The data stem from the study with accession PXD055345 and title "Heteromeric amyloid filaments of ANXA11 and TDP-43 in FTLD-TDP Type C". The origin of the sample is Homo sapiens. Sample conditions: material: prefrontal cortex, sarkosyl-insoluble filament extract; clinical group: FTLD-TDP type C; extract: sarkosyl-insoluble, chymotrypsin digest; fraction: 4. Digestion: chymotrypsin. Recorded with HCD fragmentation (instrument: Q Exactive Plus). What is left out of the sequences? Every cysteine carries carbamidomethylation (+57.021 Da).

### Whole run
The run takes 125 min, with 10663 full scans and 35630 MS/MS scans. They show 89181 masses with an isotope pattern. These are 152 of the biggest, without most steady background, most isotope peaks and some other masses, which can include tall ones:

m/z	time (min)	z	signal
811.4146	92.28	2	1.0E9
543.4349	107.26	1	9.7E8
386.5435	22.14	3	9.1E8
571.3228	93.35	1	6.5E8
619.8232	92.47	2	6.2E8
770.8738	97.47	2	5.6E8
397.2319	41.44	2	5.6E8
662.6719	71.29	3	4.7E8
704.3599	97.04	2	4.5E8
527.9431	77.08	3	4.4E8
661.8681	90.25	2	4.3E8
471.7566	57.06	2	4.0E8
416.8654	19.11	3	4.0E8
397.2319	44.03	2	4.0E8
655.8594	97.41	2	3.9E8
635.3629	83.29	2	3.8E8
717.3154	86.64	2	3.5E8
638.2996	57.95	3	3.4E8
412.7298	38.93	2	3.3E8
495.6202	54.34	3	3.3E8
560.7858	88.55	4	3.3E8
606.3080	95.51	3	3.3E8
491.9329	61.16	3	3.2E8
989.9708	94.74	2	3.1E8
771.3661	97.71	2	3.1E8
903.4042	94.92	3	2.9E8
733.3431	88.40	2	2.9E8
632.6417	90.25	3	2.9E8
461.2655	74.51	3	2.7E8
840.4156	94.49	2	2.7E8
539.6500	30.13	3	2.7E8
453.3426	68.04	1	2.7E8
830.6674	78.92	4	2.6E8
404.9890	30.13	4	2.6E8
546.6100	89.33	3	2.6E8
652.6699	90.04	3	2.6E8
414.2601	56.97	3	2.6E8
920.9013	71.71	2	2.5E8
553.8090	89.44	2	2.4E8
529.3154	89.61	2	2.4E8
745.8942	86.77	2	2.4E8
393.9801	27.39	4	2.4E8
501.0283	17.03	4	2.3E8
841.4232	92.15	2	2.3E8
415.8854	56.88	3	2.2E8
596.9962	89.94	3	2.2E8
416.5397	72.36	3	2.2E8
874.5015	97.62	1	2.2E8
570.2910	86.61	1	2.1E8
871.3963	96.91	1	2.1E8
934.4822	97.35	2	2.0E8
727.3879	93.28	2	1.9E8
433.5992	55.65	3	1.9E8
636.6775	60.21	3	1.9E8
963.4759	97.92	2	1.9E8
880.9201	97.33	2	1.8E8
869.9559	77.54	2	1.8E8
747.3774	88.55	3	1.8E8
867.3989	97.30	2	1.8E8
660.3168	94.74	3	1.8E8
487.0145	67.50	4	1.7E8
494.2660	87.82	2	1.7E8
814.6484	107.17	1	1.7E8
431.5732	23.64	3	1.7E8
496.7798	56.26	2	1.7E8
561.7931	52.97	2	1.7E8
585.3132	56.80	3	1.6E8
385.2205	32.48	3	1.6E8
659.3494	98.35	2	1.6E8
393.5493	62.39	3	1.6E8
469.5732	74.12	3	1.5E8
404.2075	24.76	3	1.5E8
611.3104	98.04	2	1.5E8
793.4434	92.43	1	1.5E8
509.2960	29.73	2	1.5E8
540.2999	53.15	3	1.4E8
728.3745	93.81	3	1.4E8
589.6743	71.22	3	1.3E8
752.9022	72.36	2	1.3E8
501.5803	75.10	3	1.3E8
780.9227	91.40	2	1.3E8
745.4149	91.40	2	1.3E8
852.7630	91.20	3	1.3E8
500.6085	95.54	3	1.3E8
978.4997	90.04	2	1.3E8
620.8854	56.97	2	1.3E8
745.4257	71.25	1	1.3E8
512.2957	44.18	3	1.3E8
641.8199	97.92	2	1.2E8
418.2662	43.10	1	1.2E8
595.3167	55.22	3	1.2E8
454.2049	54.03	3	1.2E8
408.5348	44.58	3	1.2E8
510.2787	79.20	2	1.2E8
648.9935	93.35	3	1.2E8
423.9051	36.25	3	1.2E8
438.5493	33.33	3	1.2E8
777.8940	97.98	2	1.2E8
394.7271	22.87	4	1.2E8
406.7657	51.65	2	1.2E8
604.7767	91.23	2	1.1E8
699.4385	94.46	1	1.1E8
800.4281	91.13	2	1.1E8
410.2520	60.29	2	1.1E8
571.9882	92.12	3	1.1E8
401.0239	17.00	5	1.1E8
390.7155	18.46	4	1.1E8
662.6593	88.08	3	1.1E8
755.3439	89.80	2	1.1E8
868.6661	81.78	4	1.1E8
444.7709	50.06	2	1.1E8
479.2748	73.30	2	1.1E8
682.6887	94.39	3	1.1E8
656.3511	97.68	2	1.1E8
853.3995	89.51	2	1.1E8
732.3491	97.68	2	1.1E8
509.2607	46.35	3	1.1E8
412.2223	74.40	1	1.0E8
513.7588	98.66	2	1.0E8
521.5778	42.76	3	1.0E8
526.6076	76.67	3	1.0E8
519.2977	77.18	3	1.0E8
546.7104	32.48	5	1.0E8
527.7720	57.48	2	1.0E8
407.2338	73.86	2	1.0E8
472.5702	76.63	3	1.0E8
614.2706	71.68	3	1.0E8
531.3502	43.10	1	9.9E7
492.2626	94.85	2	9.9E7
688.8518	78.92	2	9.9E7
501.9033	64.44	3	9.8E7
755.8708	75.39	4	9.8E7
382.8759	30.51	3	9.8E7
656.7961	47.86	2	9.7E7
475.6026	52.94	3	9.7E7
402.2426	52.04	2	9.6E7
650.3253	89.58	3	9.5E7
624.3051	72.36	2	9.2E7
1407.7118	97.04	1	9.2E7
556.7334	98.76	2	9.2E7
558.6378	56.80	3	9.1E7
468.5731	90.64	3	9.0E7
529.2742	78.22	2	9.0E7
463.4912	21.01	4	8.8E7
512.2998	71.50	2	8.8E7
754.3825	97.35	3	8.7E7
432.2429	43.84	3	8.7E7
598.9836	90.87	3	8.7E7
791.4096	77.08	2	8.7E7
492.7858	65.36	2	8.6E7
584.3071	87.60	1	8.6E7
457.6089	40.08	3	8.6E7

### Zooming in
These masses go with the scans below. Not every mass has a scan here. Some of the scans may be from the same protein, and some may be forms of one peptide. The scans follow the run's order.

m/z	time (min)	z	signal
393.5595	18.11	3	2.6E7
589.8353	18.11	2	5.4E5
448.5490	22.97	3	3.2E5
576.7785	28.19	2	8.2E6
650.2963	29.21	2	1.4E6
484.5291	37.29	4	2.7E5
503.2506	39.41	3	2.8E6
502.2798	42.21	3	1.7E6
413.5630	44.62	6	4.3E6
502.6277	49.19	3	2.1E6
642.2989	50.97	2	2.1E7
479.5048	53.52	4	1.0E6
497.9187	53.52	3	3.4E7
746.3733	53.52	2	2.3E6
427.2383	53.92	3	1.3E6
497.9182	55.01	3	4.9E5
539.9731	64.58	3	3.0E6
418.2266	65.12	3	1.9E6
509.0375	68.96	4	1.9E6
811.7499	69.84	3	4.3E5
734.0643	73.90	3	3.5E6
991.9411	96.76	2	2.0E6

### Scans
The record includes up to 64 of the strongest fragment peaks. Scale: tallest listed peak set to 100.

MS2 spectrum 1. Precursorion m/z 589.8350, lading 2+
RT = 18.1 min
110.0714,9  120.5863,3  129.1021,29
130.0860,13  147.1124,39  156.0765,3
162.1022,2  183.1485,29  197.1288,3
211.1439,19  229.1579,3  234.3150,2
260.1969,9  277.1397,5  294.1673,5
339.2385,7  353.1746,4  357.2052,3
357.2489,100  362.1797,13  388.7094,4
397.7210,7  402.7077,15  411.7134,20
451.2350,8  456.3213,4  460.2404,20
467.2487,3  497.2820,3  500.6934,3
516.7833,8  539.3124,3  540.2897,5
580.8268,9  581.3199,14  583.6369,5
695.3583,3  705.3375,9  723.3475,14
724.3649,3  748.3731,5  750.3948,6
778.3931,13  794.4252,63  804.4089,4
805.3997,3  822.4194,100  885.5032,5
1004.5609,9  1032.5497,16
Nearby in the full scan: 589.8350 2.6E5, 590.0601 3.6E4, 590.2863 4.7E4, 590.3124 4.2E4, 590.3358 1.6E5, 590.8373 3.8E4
Peptide call: HRSGSPTVPIK
Reliability: high, 99%
Fragment assignments: 110.0714: Imm-H | 129.1021: y1-18 | 130.0860: y1-17 | 147.1124: y1 | 183.1485: internal-PI-28 | 197.1288: internal-VP | 211.1439: internal-PI | 260.1969: y2 | 277.1397: b2-17 | 294.1673: b2 | 339.2385: y3-18 | 353.1746: b7-18^2+ | 357.2489: y3 | 362.1797: b7^2+ | 402.7077: b8-18^2+ | 411.7134: b8^2+ | 451.2350: b9-18^2+ | 456.3213: y4 | 460.2404: b9^2+ | 516.7833: b10^2+ | 580.8268: p-18^2+ | 581.3199: p-17^2+ | 695.3583: a7 | 705.3375: b7-18 | 723.3475: b7 | 794.4252: a8 | 804.4089: b8-18 | 805.3997: b8-17 | 822.4194: b8 | 885.5032: y9 | 1004.5609: a10 | 1032.5497: b10

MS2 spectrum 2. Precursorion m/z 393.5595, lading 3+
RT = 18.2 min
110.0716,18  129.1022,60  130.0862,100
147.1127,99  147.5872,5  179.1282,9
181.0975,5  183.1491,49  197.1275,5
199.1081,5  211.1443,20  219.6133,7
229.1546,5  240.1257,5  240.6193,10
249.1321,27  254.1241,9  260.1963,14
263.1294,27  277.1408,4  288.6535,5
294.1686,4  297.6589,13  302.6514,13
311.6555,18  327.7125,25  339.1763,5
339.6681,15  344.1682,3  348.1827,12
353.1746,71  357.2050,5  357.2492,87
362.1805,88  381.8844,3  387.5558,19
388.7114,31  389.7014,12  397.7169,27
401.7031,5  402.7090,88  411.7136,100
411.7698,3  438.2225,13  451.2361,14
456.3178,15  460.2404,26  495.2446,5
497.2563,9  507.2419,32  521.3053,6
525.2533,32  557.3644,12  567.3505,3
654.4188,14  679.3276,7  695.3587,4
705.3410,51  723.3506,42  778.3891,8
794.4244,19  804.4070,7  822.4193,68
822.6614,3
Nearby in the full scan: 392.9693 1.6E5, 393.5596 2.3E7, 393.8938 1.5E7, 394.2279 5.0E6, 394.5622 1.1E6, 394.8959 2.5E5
The same neutral mass as scan 1, at another charge and at about the same time. Shared peaks include that scan's b7^2+, b8, b8^2+, b9^2+, y1, y2, y3 and y4.
Peptide call: HRSGSPTVPIK
Reliability: high, 99%
Fragment assignments: 110.0716: Imm-H | 129.1022: y1-18 | 130.0862: y1-17 | 147.1127: y1 | 147.5872: b2^2+ | 179.1282: y3^2+ | 181.0975: internal-PT-18 | 183.1491: internal-PI-28 | 197.1275: internal-VP | 199.1081: internal-PT | 211.1443: internal-PI | 219.6133: b4^2+ | 254.1241: b5-18^2+ | 260.1963: y2 | 263.1294: b5^2+ | 277.1408: b2-17 | 294.1686: b2 | 302.6514: b6-18^2+ | 311.6555: b6^2+ | 327.7125: y6^2+ | 353.1746: b7-18^2+ | 357.2492: y3 | 362.1805: b7^2+ | 387.5558: p-18^3+ | 402.7090: b8-18^2+ | 411.7136: b8^2+ | 438.2225: b4 | 451.2361: b9-18^2+ | 456.3178: y4 | 460.2404: b9^2+ | 497.2563: a5 | 507.2419: b5-18 | 521.3053: y10^2+ | 525.2533: b5 | 557.3644: y5 | 654.4188: y6 | 695.3587: a7 | 705.3410: b7-18 | 723.3506: b7 | 794.4244: a8 | 804.4070: b8-18 | 822.4193: b8

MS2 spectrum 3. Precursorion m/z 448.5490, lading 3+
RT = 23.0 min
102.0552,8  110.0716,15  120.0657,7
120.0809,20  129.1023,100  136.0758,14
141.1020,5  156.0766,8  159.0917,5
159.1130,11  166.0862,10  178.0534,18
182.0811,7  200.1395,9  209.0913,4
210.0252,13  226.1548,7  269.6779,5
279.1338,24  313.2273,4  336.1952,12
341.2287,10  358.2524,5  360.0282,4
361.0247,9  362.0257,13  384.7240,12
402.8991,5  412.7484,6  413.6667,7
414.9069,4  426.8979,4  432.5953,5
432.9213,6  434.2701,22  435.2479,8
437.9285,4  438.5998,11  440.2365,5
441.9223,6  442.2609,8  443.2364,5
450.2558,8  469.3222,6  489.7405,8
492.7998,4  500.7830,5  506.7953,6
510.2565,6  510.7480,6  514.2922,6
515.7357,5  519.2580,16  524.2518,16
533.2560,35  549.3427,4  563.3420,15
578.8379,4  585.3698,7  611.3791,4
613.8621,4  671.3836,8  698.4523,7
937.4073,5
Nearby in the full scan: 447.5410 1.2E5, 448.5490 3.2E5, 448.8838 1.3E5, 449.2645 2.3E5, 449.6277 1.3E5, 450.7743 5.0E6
Peptide call: no reliable match

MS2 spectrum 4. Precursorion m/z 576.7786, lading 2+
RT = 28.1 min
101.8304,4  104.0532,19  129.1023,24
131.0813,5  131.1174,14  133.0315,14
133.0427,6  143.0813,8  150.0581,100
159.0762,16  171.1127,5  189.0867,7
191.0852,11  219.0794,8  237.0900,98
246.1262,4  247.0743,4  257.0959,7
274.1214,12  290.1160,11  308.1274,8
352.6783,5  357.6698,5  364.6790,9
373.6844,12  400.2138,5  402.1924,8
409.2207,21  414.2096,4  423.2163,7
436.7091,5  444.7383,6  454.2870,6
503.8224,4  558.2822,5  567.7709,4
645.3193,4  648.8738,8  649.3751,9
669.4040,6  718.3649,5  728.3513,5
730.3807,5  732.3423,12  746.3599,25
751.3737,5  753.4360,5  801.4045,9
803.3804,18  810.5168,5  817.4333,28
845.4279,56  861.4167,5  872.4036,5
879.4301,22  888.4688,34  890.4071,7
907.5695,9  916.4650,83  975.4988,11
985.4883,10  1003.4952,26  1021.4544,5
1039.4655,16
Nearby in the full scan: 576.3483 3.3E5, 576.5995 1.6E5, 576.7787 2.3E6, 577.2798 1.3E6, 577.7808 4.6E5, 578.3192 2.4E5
Peptide call: ICQRSTVASM
Reliability: high, 99%
Fragment assignments: 104.0532: Imm-M | 131.0813: internal-AS-28 | 133.0427: Imm-C(cam) | 150.0581: y1 | 159.0762: internal-AS | 171.1127: internal-VA | 189.0867: internal-ST | 219.0794: y2-18 | 237.0900: y2 | 246.1262: a2 | 274.1214: b2 | 290.1160: y3-18 | 308.1274: y3 | 364.6790: b6-18^2+ | 373.6844: b6^2+ | 414.2096: b7-18^2+ | 423.2163: b7^2+ | 558.2822: b4 | 567.7709: p-18^2+ | 645.3193: b5 | 718.3649: a6 | 728.3513: b6-18 | 746.3599: b6 | 751.3737: y7 | 817.4333: a7 | 845.4279: b7 | 861.4167: y8-18 | 879.4301: y8 | 888.4688: a8 | 916.4650: b8 | 975.4988: a9 | 985.4883: b9-18 | 1003.4952: b9 | 1021.4544: y9-18 | 1039.4655: y9

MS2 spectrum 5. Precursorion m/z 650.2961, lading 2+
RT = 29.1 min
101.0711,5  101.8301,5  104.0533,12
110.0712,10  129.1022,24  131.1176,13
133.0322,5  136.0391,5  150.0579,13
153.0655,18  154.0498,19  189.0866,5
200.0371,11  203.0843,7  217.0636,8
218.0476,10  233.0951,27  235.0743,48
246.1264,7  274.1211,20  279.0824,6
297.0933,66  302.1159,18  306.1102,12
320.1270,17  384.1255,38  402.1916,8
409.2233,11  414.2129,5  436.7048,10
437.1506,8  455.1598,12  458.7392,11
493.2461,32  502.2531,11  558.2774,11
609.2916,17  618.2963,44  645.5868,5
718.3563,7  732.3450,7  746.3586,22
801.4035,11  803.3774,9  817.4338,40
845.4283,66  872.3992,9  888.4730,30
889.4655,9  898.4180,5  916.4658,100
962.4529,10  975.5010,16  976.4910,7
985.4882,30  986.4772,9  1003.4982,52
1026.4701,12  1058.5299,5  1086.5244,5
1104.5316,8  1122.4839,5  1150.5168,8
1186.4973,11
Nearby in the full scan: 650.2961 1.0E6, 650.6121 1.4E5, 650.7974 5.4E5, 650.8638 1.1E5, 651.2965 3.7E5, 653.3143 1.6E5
Relative to scan 4, this peptide measures about 147.04 Da heavier. Recurring here: that scan's b2, b4, b6, b7, b8, b9 and y1. Shifted by that mass: that scan's y2 to 384.1255 (y3 here), y3 to 455.1598 (y4 here), y7 to 898.4180 (y8 here), y8 to 1026.4701 (y9 here), y9 to 1186.4973 (y10 here).
Peptide call: ICQRSTVASM[Oxidation]M
Reliability: high, 98%
Fragment assignments: 101.0711: Imm-Q | 104.0533: Imm-M | 150.0579: y1 | 189.0866: internal-ST | 217.0636: internal-SM[Oxidation]-18 | 233.0951: y2-64 | 235.0743: internal-SM[Oxidation] | 246.1264: a2 | 274.1211: b2 | 279.0824: y2-18 | 297.0933: y2 | 306.1102: internal-ASM[Oxidation] | 320.1270: y3-64 | 384.1255: y3 | 414.2129: b7-18^2+ | 437.1506: y4-18 | 455.1598: y4 | 458.7392: b8^2+ | 493.2461: b9-18^2+ | 502.2531: b9^2+ | 558.2774: b4 | 618.2963: p-64^2+ | 746.3586: b6 | 817.4338: a7 | 845.4283: b7 | 888.4730: a8 | 898.4180: y8 | 916.4658: b8 | 975.5010: a9 | 985.4882: b9-18 | 986.4772: b9-17 | 1003.4982: b9 | 1026.4701: y9 | 1186.4973: y10

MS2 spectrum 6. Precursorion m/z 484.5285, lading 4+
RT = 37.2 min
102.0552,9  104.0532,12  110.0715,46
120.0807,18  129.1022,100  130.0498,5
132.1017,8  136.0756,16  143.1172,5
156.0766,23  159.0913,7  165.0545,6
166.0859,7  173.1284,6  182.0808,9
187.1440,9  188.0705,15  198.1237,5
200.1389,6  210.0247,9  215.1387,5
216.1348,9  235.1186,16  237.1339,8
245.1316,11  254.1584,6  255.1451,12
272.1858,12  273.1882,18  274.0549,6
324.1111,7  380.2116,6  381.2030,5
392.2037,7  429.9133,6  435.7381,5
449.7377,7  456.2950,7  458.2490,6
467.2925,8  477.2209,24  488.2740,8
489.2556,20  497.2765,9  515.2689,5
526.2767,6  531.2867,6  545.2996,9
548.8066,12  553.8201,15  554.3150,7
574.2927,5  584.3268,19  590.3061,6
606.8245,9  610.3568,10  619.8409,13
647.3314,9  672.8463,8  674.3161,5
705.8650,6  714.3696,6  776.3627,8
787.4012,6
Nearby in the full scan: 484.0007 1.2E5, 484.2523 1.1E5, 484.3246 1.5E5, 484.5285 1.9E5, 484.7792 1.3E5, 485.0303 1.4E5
Peptide call: SKSNKPIHTIILNPHVH
Reliability: high, 99%
Fragment assignments: 110.0715: Imm-H | 156.0766: y1 | 198.1237: b2-18 | 216.1348: b2 | 237.1339: y2-18 | 245.1316: y4^2+ | 255.1451: y2 | 392.2037: y3 | 488.2740: b9-18^2+ | 489.2556: y4 | 497.2765: b9^2+ | 545.2996: b5 | 553.8201: b10^2+ | 610.3568: b11^2+

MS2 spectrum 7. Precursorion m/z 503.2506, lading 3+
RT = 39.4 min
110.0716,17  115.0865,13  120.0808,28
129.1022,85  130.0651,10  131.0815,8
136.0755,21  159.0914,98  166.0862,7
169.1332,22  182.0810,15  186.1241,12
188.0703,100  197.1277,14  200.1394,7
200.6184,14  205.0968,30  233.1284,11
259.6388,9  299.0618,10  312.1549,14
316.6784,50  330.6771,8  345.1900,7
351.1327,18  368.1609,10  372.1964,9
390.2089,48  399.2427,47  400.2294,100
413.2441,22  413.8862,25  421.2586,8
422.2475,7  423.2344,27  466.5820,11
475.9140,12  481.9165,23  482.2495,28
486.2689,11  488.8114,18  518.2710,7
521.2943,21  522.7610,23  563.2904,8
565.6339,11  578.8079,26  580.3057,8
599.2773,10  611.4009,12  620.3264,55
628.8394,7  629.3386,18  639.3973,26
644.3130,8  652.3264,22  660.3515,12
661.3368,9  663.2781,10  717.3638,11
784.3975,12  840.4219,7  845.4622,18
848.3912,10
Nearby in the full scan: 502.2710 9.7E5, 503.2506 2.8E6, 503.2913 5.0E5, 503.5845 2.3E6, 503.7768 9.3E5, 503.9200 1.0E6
Peptide call: RKDPYGKPVDM[Oxidation]W
Reliability: high, 99%
Fragment assignments: 136.0755: Imm-Y | 159.0914: Imm-W | 200.6184: b3^2+ | 205.0968: y1 | 312.1549: internal-PVD | 330.6771: b5^2+ | 400.2294: b3 | 423.2344: b7^2+ | 481.9165: p-64^3+ | 482.2495: p-64^3+ isotope | 521.2943: b9^2+ | 578.8079: b10^2+ | 599.2773: y5-64 | 652.3264: b11^2+ | 660.3515: b5 | 663.2781: y5 | 717.3638: b6 | 784.3975: y7-64 | 845.4622: b7 | 848.3912: y7

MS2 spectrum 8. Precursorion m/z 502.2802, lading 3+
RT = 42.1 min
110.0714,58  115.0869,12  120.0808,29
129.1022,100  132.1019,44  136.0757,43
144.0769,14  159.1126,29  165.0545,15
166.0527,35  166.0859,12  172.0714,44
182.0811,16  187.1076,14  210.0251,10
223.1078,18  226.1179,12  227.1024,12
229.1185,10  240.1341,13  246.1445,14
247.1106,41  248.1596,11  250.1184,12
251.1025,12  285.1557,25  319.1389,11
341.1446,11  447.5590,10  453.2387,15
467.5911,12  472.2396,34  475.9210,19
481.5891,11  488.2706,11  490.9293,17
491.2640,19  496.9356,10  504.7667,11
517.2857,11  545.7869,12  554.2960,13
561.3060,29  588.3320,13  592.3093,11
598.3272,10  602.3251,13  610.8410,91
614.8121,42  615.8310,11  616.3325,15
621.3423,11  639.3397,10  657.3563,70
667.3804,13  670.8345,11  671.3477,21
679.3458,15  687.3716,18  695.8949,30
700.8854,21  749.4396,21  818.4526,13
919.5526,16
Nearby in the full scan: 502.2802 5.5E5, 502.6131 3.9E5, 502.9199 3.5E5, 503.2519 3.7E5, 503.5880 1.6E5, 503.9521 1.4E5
Peptide call: NGIVHRDLKPENL
Reliability: high, 99%
Fragment assignments: 110.0714: Imm-H | 132.1019: y1 | 144.0769: a2 | 172.0714: b2 | 229.1185: y2-17 | 246.1445: y2 | 285.1557: b3 | 341.1446: internal-PEN | 472.2396: y4 | 561.3060: y9^2+ | 602.3251: y10-17^2+ | 610.8410: y10^2+ | 621.3423: b11-18^2+ | 667.3804: y11^2+ | 687.3716: b12^2+ | 695.8949: y12^2+

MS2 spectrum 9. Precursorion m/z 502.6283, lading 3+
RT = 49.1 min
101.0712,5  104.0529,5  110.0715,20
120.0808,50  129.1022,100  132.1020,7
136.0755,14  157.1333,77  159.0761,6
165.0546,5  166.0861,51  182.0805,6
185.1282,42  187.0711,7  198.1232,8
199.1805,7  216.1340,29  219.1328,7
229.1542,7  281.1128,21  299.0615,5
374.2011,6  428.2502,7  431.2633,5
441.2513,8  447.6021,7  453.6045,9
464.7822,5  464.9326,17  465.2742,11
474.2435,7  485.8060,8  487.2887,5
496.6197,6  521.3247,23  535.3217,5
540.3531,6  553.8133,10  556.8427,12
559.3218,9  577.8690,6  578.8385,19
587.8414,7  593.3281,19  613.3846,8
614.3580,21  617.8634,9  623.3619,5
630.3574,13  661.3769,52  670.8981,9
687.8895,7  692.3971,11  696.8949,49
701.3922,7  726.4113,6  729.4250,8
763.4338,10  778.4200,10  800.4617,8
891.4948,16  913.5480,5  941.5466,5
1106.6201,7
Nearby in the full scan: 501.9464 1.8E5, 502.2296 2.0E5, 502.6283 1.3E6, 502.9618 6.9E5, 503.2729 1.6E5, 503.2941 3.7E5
Peptide call: LASKSKGAAVKLADF
Reliability: high, 99%
Fragment assignments: 120.0808: Imm-F | 157.1333: a2 | 159.0761: internal-AS | 166.0861: y1 | 185.1282: b2 | 187.0711: internal-AD | 198.1232: internal-SK-18 | 216.1340: internal-SK | 281.1128: y2 | 374.2011: internal-ASKS | 428.2502: internal-KLAD | 431.2633: internal-SKSK | 441.2513: y13^3+ | 464.9326: y14^3+ | 487.2887: b5 | 496.6197: p-18^3+ | 521.3247: b11^2+ | 553.8133: y11^2+ | 577.8690: b12^2+ | 593.3281: y5 | 613.3846: b13^2+ | 617.8634: y12^2+ | 661.3769: y13^2+ | 670.8981: b14^2+ | 687.8895: y14-18^2+ | 692.3971: y6 | 696.8949: y14^2+ | 726.4113: b8-17 | 763.4338: y7 | 891.4948: y9 | 913.5480: b10 | 1106.6201: y11

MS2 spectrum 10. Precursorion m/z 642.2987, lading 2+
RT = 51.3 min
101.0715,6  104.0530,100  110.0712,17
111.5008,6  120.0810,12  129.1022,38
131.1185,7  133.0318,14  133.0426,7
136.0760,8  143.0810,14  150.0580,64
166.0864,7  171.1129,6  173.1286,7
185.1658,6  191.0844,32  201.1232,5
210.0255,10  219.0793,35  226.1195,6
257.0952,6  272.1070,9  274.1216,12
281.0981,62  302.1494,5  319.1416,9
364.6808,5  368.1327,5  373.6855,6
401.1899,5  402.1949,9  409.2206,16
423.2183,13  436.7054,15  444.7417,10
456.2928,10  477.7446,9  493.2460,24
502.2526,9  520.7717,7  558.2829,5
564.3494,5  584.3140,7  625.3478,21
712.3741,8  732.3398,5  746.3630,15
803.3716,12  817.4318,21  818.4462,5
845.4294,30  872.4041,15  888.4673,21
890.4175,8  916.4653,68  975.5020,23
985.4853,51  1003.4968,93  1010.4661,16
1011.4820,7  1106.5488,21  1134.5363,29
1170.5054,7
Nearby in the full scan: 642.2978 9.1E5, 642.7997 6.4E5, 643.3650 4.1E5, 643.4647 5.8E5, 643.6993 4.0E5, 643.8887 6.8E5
Compared with scan 5, this peptide measures about 15.99 Da lighter. Shared peaks include scan 5's b2, b4, b6, b7, b8, b9, b9^2+ and y1. Moved by the same mass: scan 5's y2 to 281.0981, y3 to 368.1327, y9 to 1010.4661, y10 to 1170.5054.
Peptide call: ICQRSTVASMM
Reliability: high, 99%
Fragment assignments: 101.0715: Imm-Q | 104.0530: Imm-M | 133.0426: Imm-C(cam) | 150.0580: y1 | 171.1129: internal-VA | 173.1286: internal-TV-28 | 191.0844: internal-SM-28 | 201.1232: internal-TV | 219.0793: internal-SM | 274.1216: b2 | 281.0981: y2 | 364.6808: b6-18^2+ | 368.1327: y3 | 373.6855: b6^2+ | 423.2183: b7^2+ | 493.2460: b9-18^2+ | 502.2526: b9^2+ | 558.2829: b4 | 746.3630: b6 | 817.4318: a7 | 845.4294: b7 | 888.4673: a8 | 916.4653: b8 | 975.5020: a9 | 985.4853: b9-18 | 1003.4968: b9 | 1010.4661: y9 | 1106.5488: a10 | 1134.5363: b10 | 1170.5054: y10

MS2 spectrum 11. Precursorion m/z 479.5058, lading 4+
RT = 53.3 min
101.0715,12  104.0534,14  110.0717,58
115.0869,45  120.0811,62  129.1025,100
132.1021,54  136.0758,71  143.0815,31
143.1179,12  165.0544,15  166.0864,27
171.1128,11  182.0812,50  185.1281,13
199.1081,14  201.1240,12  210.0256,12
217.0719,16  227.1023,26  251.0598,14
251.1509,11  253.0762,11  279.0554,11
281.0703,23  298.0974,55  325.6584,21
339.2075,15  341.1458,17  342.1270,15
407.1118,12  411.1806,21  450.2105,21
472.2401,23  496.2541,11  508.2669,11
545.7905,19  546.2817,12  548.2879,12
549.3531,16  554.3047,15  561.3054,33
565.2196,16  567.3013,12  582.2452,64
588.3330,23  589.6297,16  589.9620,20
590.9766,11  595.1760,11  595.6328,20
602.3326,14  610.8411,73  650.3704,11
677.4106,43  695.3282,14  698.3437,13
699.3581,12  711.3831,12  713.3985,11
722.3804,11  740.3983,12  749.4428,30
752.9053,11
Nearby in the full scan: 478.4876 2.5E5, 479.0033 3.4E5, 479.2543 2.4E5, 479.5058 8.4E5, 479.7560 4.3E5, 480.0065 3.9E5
Compared with scan 8, this peptide measures about 410.18 Da heavier. Shared peaks include that scan's y1, y4, y9^2+ and y10^2+. Moved by the same mass: that scan's b2 to 582.2452 (b5 here), b3 to 695.3282 (b6 here).
Peptide call: CHLNGIVHRDLKPENL
Reliability: fairly high, 90%
Fragment assignments: 110.0717: Imm-H | 132.1021: y1 | 298.0974: b2 | 341.1458: internal-PEN | 411.1806: b3 | 472.2401: y4 | 561.3054: y9^2+ | 565.2196: b5-17 | 582.2452: b5 | 602.3326: y10-17^2+ | 610.8411: y10^2+ | 695.3282: b6 | 722.3804: b12^2+

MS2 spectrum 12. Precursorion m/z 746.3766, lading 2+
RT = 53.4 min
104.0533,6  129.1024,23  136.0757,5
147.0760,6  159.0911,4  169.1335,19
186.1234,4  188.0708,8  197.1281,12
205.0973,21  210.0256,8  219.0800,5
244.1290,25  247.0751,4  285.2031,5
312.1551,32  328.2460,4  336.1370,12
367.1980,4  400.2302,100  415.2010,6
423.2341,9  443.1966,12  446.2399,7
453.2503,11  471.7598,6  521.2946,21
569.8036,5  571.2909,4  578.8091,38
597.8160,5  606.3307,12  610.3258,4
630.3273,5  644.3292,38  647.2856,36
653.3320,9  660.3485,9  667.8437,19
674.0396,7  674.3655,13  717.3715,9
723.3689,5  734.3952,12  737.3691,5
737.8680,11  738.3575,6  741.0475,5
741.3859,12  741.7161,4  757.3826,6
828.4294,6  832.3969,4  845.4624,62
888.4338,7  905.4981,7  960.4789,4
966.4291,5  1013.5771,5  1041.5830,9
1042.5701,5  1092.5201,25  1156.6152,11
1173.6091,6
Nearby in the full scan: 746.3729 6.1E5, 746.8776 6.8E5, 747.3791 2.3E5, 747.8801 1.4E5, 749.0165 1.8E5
Against scan 7, the neutral mass is about 15.99 Da lighter. Recurring here: that scan's b3, b5, b6, b7, b7^2+, b9^2+, b10^2+ and y1. Shifted by that mass, divided by the ion's charge: that scan's b11^2+ to 644.3292, y5 to 647.2856, y7 to 832.3969.
Peptide call: RKDPYGKPVDMW
Reliability: high, 99%
Fragment assignments: 104.0533: Imm-M | 136.0757: Imm-Y | 159.0911: Imm-W | 169.1335: internal-PV-28 | 186.1234: internal-GK | 197.1281: internal-PV | 205.0973: y1 | 219.0800: internal-DM-28 | 244.1290: internal-KD | 247.0751: internal-DM | 285.2031: b2 | 312.1551: internal-PVD | 336.1370: y2 | 400.2302: b3 | 423.2341: b7^2+ | 443.1966: internal-PVDM | 446.2399: internal-PYGK | 471.7598: b8^2+ | 521.2946: b9^2+ | 569.8036: b10-18^2+ | 578.8091: b10^2+ | 644.3292: b11^2+ | 647.2856: y5 | 660.3485: b5 | 717.3715: b6 | 737.3691: p-18^2+ | 737.8680: p-17^2+ | 828.4294: b7-17 | 832.3969: y7 | 845.4624: b7 | 1041.5830: b9 | 1092.5201: y9 | 1156.6152: b10

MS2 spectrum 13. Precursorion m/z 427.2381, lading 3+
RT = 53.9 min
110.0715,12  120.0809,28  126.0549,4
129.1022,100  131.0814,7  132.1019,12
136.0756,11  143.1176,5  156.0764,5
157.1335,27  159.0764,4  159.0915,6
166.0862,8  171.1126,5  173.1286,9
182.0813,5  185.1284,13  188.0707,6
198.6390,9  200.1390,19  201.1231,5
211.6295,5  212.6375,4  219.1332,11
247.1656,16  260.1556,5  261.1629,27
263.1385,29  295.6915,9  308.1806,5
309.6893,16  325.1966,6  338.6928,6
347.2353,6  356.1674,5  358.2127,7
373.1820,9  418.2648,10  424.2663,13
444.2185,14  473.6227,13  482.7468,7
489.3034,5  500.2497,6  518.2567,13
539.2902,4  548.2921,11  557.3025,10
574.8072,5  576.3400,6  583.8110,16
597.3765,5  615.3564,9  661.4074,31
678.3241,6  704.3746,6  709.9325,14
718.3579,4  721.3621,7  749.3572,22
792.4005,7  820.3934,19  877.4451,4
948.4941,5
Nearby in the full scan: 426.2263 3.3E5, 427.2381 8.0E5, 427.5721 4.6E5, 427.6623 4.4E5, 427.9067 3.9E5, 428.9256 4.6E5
Peptide call: ATRN[Deamidated]FSAAKSLL
Reliability: fairly high, 95%
Fragment assignments: 120.0809: Imm-F | 132.1019: y1 | 444.2185: b4 | 518.2567: b10^2+ | 574.8072: b11^2+ | 678.3241: b6 | 721.3621: a7 | 749.3572: b7 | 792.4005: a8 | 820.3934: b8 | 948.4941: b9

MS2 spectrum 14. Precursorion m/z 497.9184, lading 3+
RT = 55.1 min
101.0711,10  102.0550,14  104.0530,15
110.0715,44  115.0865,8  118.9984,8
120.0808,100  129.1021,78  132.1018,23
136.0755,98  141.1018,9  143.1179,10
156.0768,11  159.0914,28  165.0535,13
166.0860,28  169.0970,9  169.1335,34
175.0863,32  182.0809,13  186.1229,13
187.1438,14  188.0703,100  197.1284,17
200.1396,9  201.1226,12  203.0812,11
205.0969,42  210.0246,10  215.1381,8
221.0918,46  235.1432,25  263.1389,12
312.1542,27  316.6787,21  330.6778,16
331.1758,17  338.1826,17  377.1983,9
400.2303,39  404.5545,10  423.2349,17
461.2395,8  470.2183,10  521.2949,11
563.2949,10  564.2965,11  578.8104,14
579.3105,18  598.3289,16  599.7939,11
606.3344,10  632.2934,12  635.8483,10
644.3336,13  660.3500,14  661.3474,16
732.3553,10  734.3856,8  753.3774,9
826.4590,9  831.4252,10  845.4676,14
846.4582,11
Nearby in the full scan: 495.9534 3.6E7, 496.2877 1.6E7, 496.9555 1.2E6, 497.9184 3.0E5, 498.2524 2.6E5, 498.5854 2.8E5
Same neutral mass as scan 12, at another charge, but 2 min later. Recurring here: scan 12's b3, b5, b7, b7^2+, b9^2+, b10^2+, b11^2+ and y1.
Peptide call: RKDPYGKPVDMW
Reliability: high, 99%
Fragment assignments: 104.0530: Imm-M | 136.0755: Imm-Y | 159.0914: Imm-W | 205.0969: y1 | 312.1542: internal-PVD | 330.6778: b5^2+ | 400.2303: b3 | 423.2349: b7^2+ | 521.2949: b9^2+ | 578.8104: b10^2+ | 579.3105: b10^2+ isotope | 644.3336: b11^2+ | 660.3500: b5 | 845.4676: b7

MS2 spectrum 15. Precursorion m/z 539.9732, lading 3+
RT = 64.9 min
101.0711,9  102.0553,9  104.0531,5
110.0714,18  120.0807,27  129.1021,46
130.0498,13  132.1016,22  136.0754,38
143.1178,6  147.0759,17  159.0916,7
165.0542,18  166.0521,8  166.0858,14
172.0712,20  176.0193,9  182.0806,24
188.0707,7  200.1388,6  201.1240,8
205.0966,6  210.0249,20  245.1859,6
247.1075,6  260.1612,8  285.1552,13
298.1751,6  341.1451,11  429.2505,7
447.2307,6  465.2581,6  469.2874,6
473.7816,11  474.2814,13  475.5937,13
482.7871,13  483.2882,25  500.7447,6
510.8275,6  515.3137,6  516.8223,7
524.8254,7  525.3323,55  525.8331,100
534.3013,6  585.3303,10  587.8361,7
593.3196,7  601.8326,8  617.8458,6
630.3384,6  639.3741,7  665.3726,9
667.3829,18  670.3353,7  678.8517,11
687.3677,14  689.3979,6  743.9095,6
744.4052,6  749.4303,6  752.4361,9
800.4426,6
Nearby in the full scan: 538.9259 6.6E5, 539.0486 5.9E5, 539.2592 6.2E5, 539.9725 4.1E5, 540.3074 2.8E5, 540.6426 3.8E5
Against scan 8, this peptide measures about 113.08 Da heavier. The peaks in common include that scan's b2, b3, b12^2+ and y1. Moved by the same mass, divided by the ion's charge: that scan's y9^2+ to 617.8458 (y10^2+ here), y10^2+ to 667.3829 (y11^2+ here), y12^2+ to 752.4361 (y13^2+ here).
Peptide call: NGIVHRDLKPENLL
Reliability: high, 99%
Fragment assignments: 102.0553: Imm-E | 110.0714: Imm-H | 132.1016: y1 | 172.0712: b2 | 245.1859: y2 | 285.1552: b3 | 534.3013: p-17^3+ | 617.8458: y10^2+ | 667.3829: y11^2+ | 678.8517: b12-17^2+ | 687.3677: b12^2+ | 743.9095: b13^2+ | 744.4052: b13^2+ isotope | 752.4361: y13^2+

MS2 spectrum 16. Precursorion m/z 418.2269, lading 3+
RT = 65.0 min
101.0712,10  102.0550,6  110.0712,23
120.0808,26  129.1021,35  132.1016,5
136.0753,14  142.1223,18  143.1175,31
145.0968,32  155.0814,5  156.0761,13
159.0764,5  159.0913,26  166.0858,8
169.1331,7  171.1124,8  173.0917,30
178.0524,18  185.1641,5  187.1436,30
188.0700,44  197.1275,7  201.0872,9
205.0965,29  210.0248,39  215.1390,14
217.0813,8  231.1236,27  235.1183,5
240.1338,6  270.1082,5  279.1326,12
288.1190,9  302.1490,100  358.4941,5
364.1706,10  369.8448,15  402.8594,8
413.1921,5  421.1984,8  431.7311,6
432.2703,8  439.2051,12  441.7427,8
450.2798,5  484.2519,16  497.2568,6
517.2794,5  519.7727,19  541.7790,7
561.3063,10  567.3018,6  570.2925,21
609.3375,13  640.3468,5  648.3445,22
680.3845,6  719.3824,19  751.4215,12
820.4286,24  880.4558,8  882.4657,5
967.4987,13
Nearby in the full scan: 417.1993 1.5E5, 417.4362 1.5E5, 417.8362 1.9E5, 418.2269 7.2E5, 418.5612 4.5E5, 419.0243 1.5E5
Peptide call: ITASEALKHPW
Reliability: high, 99%
Fragment assignments: 102.0550: Imm-E | 110.0712: Imm-H | 159.0913: Imm-W | 187.1436: a2 | 197.1275: b2-18 | 205.0965: y1 | 215.1390: b2 | 270.1082: internal-ASE-18 | 288.1190: internal-ASE | 302.1490: y2 | 421.1984: y3-18 | 431.7311: y7-18^2+ | 439.2051: y3 | 450.2798: internal-ALKH | 484.2519: y8^2+ | 519.7727: y9^2+ | 567.3018: y4 | 570.2925: y10^2+ | 680.3845: y5 | 751.4215: y6 | 880.4558: y7 | 967.4987: y8

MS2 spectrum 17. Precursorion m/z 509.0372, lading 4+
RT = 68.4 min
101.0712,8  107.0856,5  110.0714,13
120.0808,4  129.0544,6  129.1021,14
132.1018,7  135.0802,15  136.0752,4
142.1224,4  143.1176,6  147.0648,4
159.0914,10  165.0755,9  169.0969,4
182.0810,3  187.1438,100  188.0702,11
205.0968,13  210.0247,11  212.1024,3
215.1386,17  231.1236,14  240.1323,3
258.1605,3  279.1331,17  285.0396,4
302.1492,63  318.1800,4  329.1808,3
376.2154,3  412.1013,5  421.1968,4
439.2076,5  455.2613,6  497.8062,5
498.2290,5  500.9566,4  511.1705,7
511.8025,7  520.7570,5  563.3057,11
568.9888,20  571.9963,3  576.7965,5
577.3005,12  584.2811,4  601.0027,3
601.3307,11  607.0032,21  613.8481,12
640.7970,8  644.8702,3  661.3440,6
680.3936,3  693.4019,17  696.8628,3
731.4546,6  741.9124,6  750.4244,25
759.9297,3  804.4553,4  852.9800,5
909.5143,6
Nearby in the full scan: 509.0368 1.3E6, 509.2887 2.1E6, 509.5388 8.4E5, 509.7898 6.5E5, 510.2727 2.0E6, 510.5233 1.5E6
Peptide call: TINPAKRITASEALKHPW
Reliability: low, 50%
Not ruled out: TINPSKRITAAEALKHPW, low, 40%
Different peptides fit this precursor.
Fragment assignments (best match): 110.0714: Imm-H | 159.0914: Imm-W | 169.0969: internal-PA | 187.1438: a2 | 205.0968: y1 | 212.1024: internal-NP | 215.1386: b2 | 302.1492: y2 | 329.1808: b3 | 376.2154: y6^2+ | 421.1968: y3-18 | 439.2076: y3 | 568.9888: y15^3+ | 607.0032: y16^3+ | 680.3936: y5 | 759.9297: y13-18^2+ | 804.4553: y14^2+ | 852.9800: y15^2+

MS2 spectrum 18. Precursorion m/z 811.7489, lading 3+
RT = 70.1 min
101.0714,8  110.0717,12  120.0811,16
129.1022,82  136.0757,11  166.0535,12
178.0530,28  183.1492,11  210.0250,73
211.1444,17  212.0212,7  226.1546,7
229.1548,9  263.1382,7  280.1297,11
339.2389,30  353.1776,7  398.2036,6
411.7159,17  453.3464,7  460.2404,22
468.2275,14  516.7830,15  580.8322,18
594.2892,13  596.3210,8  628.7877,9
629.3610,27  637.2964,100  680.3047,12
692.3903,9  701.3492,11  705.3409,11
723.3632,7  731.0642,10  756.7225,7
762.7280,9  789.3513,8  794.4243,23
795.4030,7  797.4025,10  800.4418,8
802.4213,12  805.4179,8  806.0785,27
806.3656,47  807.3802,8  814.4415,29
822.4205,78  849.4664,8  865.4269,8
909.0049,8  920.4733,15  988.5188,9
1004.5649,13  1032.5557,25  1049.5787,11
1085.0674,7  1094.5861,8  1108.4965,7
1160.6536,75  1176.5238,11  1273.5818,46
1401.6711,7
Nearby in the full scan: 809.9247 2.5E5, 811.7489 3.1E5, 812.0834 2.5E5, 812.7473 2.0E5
Compared with scan 2, this peptide measures about 1254.57 Da heavier. The peaks in common include that scan's b7, b8, b8^2+ and b9^2+. Shifted by that mass: that scan's y1 to 1401.6711 (y12 here).
Peptide call: HRSGSPTVPIKPPCIPN[Deamidated]GKENF
Reliability: fairly high, 85%
Fragment assignments: 110.0717: Imm-H | 120.0811: Imm-F | 183.1492: internal-PI-28 | 211.1444: internal-PI | 226.1546: internal-KP | 280.1297: y2 | 339.2389: internal-PIK | 353.1776: b7-18^2+ | 398.2036: internal-PN[Deamidated]GK | 411.7159: b8^2+ | 460.2404: b9^2+ | 468.2275: internal-PPCI | 516.7830: b10^2+ | 580.8322: b11^2+ | 594.2892: y5 | 628.7877: y11-17^2+ | 629.3610: b12^2+ | 637.2964: y11^2+ | 680.3047: internal-PPCIPN[Deamidated] | 701.3492: y12^2+ | 705.3409: b7-18 | 723.3632: b7 | 789.3513: y7-17 | 794.4243: a8 | 797.4025: y14-18^2+ | 806.0785: p-17^3+ | 806.3656: y7 | 814.4415: b15^2+ | 822.4205: b8 | 920.4733: b17^2+ | 1004.5649: a10 | 1032.5557: b10 | 1160.6536: b11 | 1176.5238: y10 | 1273.5818: y11 | 1401.6711: y12

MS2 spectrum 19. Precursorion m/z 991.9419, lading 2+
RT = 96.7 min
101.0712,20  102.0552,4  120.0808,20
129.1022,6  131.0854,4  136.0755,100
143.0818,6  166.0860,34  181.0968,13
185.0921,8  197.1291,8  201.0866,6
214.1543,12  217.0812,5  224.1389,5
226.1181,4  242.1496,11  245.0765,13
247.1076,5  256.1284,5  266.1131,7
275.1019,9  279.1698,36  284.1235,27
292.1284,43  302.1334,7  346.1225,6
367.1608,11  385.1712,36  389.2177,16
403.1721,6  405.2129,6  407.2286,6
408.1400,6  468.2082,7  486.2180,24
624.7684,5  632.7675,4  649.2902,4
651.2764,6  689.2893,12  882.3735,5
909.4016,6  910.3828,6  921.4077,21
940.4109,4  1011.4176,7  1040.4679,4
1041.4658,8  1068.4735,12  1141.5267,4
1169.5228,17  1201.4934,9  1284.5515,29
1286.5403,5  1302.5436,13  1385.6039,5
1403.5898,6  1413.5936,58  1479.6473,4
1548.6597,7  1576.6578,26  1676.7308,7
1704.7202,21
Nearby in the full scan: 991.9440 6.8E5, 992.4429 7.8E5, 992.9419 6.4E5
Peptide call: [Acetyl]-ASTTTCTRFTDEYQLF
Reliability: high, 99%
Fragment assignments: 101.0712: Imm-Q | 102.0552: Imm-E | 120.0808: Imm-F | 136.0755: Imm-Y | 166.0860: y1 | 201.0866: b2 | 214.1543: internal-QL-28 | 217.0812: internal-TD | 242.1496: internal-QL | 245.0765: internal-DE | 279.1698: y2 | 284.1235: b3-18 | 292.1284: internal-YQ | 302.1334: b3 | 346.1225: internal-TDE | 385.1712: b4-18 | 389.2177: y3-18 | 405.2129: internal-YQL | 407.2286: y3 | 408.1400: internal-DEY | 486.2180: b5-18 | 909.4016: b15^2+ | 921.4077: b8 | 1068.4735: b9 | 1141.5267: a10 | 1169.5228: b10 | 1284.5515: b11 | 1385.6039: a12 | 1413.5936: b12 | 1479.6473: y11 | 1548.6597: a13 | 1576.6578: b13 | 1704.7202: b14

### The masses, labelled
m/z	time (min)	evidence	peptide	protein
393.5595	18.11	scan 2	HRSGSPTVPIK	CAMK2D
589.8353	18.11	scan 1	HRSGSPTVPIK	CAMK2D
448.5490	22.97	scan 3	unassigned	-
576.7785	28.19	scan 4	ICQRSTVASM	CAMK2D
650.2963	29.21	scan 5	ICQRSTVASM[Oxidation]M	CAMK2D
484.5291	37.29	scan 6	SKSNKPIHTIILNPHVH	CAMK2D
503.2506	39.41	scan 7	RKDPYGKPVDM[Oxidation]W	CAMK2D
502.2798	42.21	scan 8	NGIVHRDLKPENL	CAMK2D (or a close relative)
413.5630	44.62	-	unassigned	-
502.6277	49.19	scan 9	LASKSKGAAVKLADF	CAMK2D
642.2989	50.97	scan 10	ICQRSTVASMM	CAMK2D
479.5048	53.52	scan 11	CHLNGIVHRDLKPENL	CAMK2D
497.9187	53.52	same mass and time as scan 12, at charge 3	RKDPYGKPVDMW	CAMK2D
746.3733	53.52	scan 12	RKDPYGKPVDMW	CAMK2D
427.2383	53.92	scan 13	ATRN[Deamidated]FSAAKSLL	CAMK2D (or a close relative)
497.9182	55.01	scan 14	RKDPYGKPVDMW	CAMK2D
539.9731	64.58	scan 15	NGIVHRDLKPENLL	CAMK2D (or a close relative)
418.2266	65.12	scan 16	ITASEALKHPW	CAMK2D
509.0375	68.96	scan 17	TINPAKRITASEALKHPW (only a guess)	CAMK2D, if the peptide is right
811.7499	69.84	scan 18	HRSGSPTVPIKPPCIPN[Deamidated]GKENF	CAMK2D
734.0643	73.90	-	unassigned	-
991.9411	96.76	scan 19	[Acetyl]-ASTTTCTRFTDEYQLF	CAMK2D

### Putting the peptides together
- Scans 1, 2, 4, 5, 6, 7, 8, 9, 10, 11, 12, 13, 14, 15, 16, 18 and 19: 13 peptides of Calcium/calmodulin-dependent protein kinase type II subunit delta (CAMK2D, Q13557). These scans cover residues 2-17, 127-158, 187-198, 261-282, 310-321, 404-420 and 468-489 of its 499 residues. 3 of the peptides could also come from a close relative. Scan 17 may belong here too.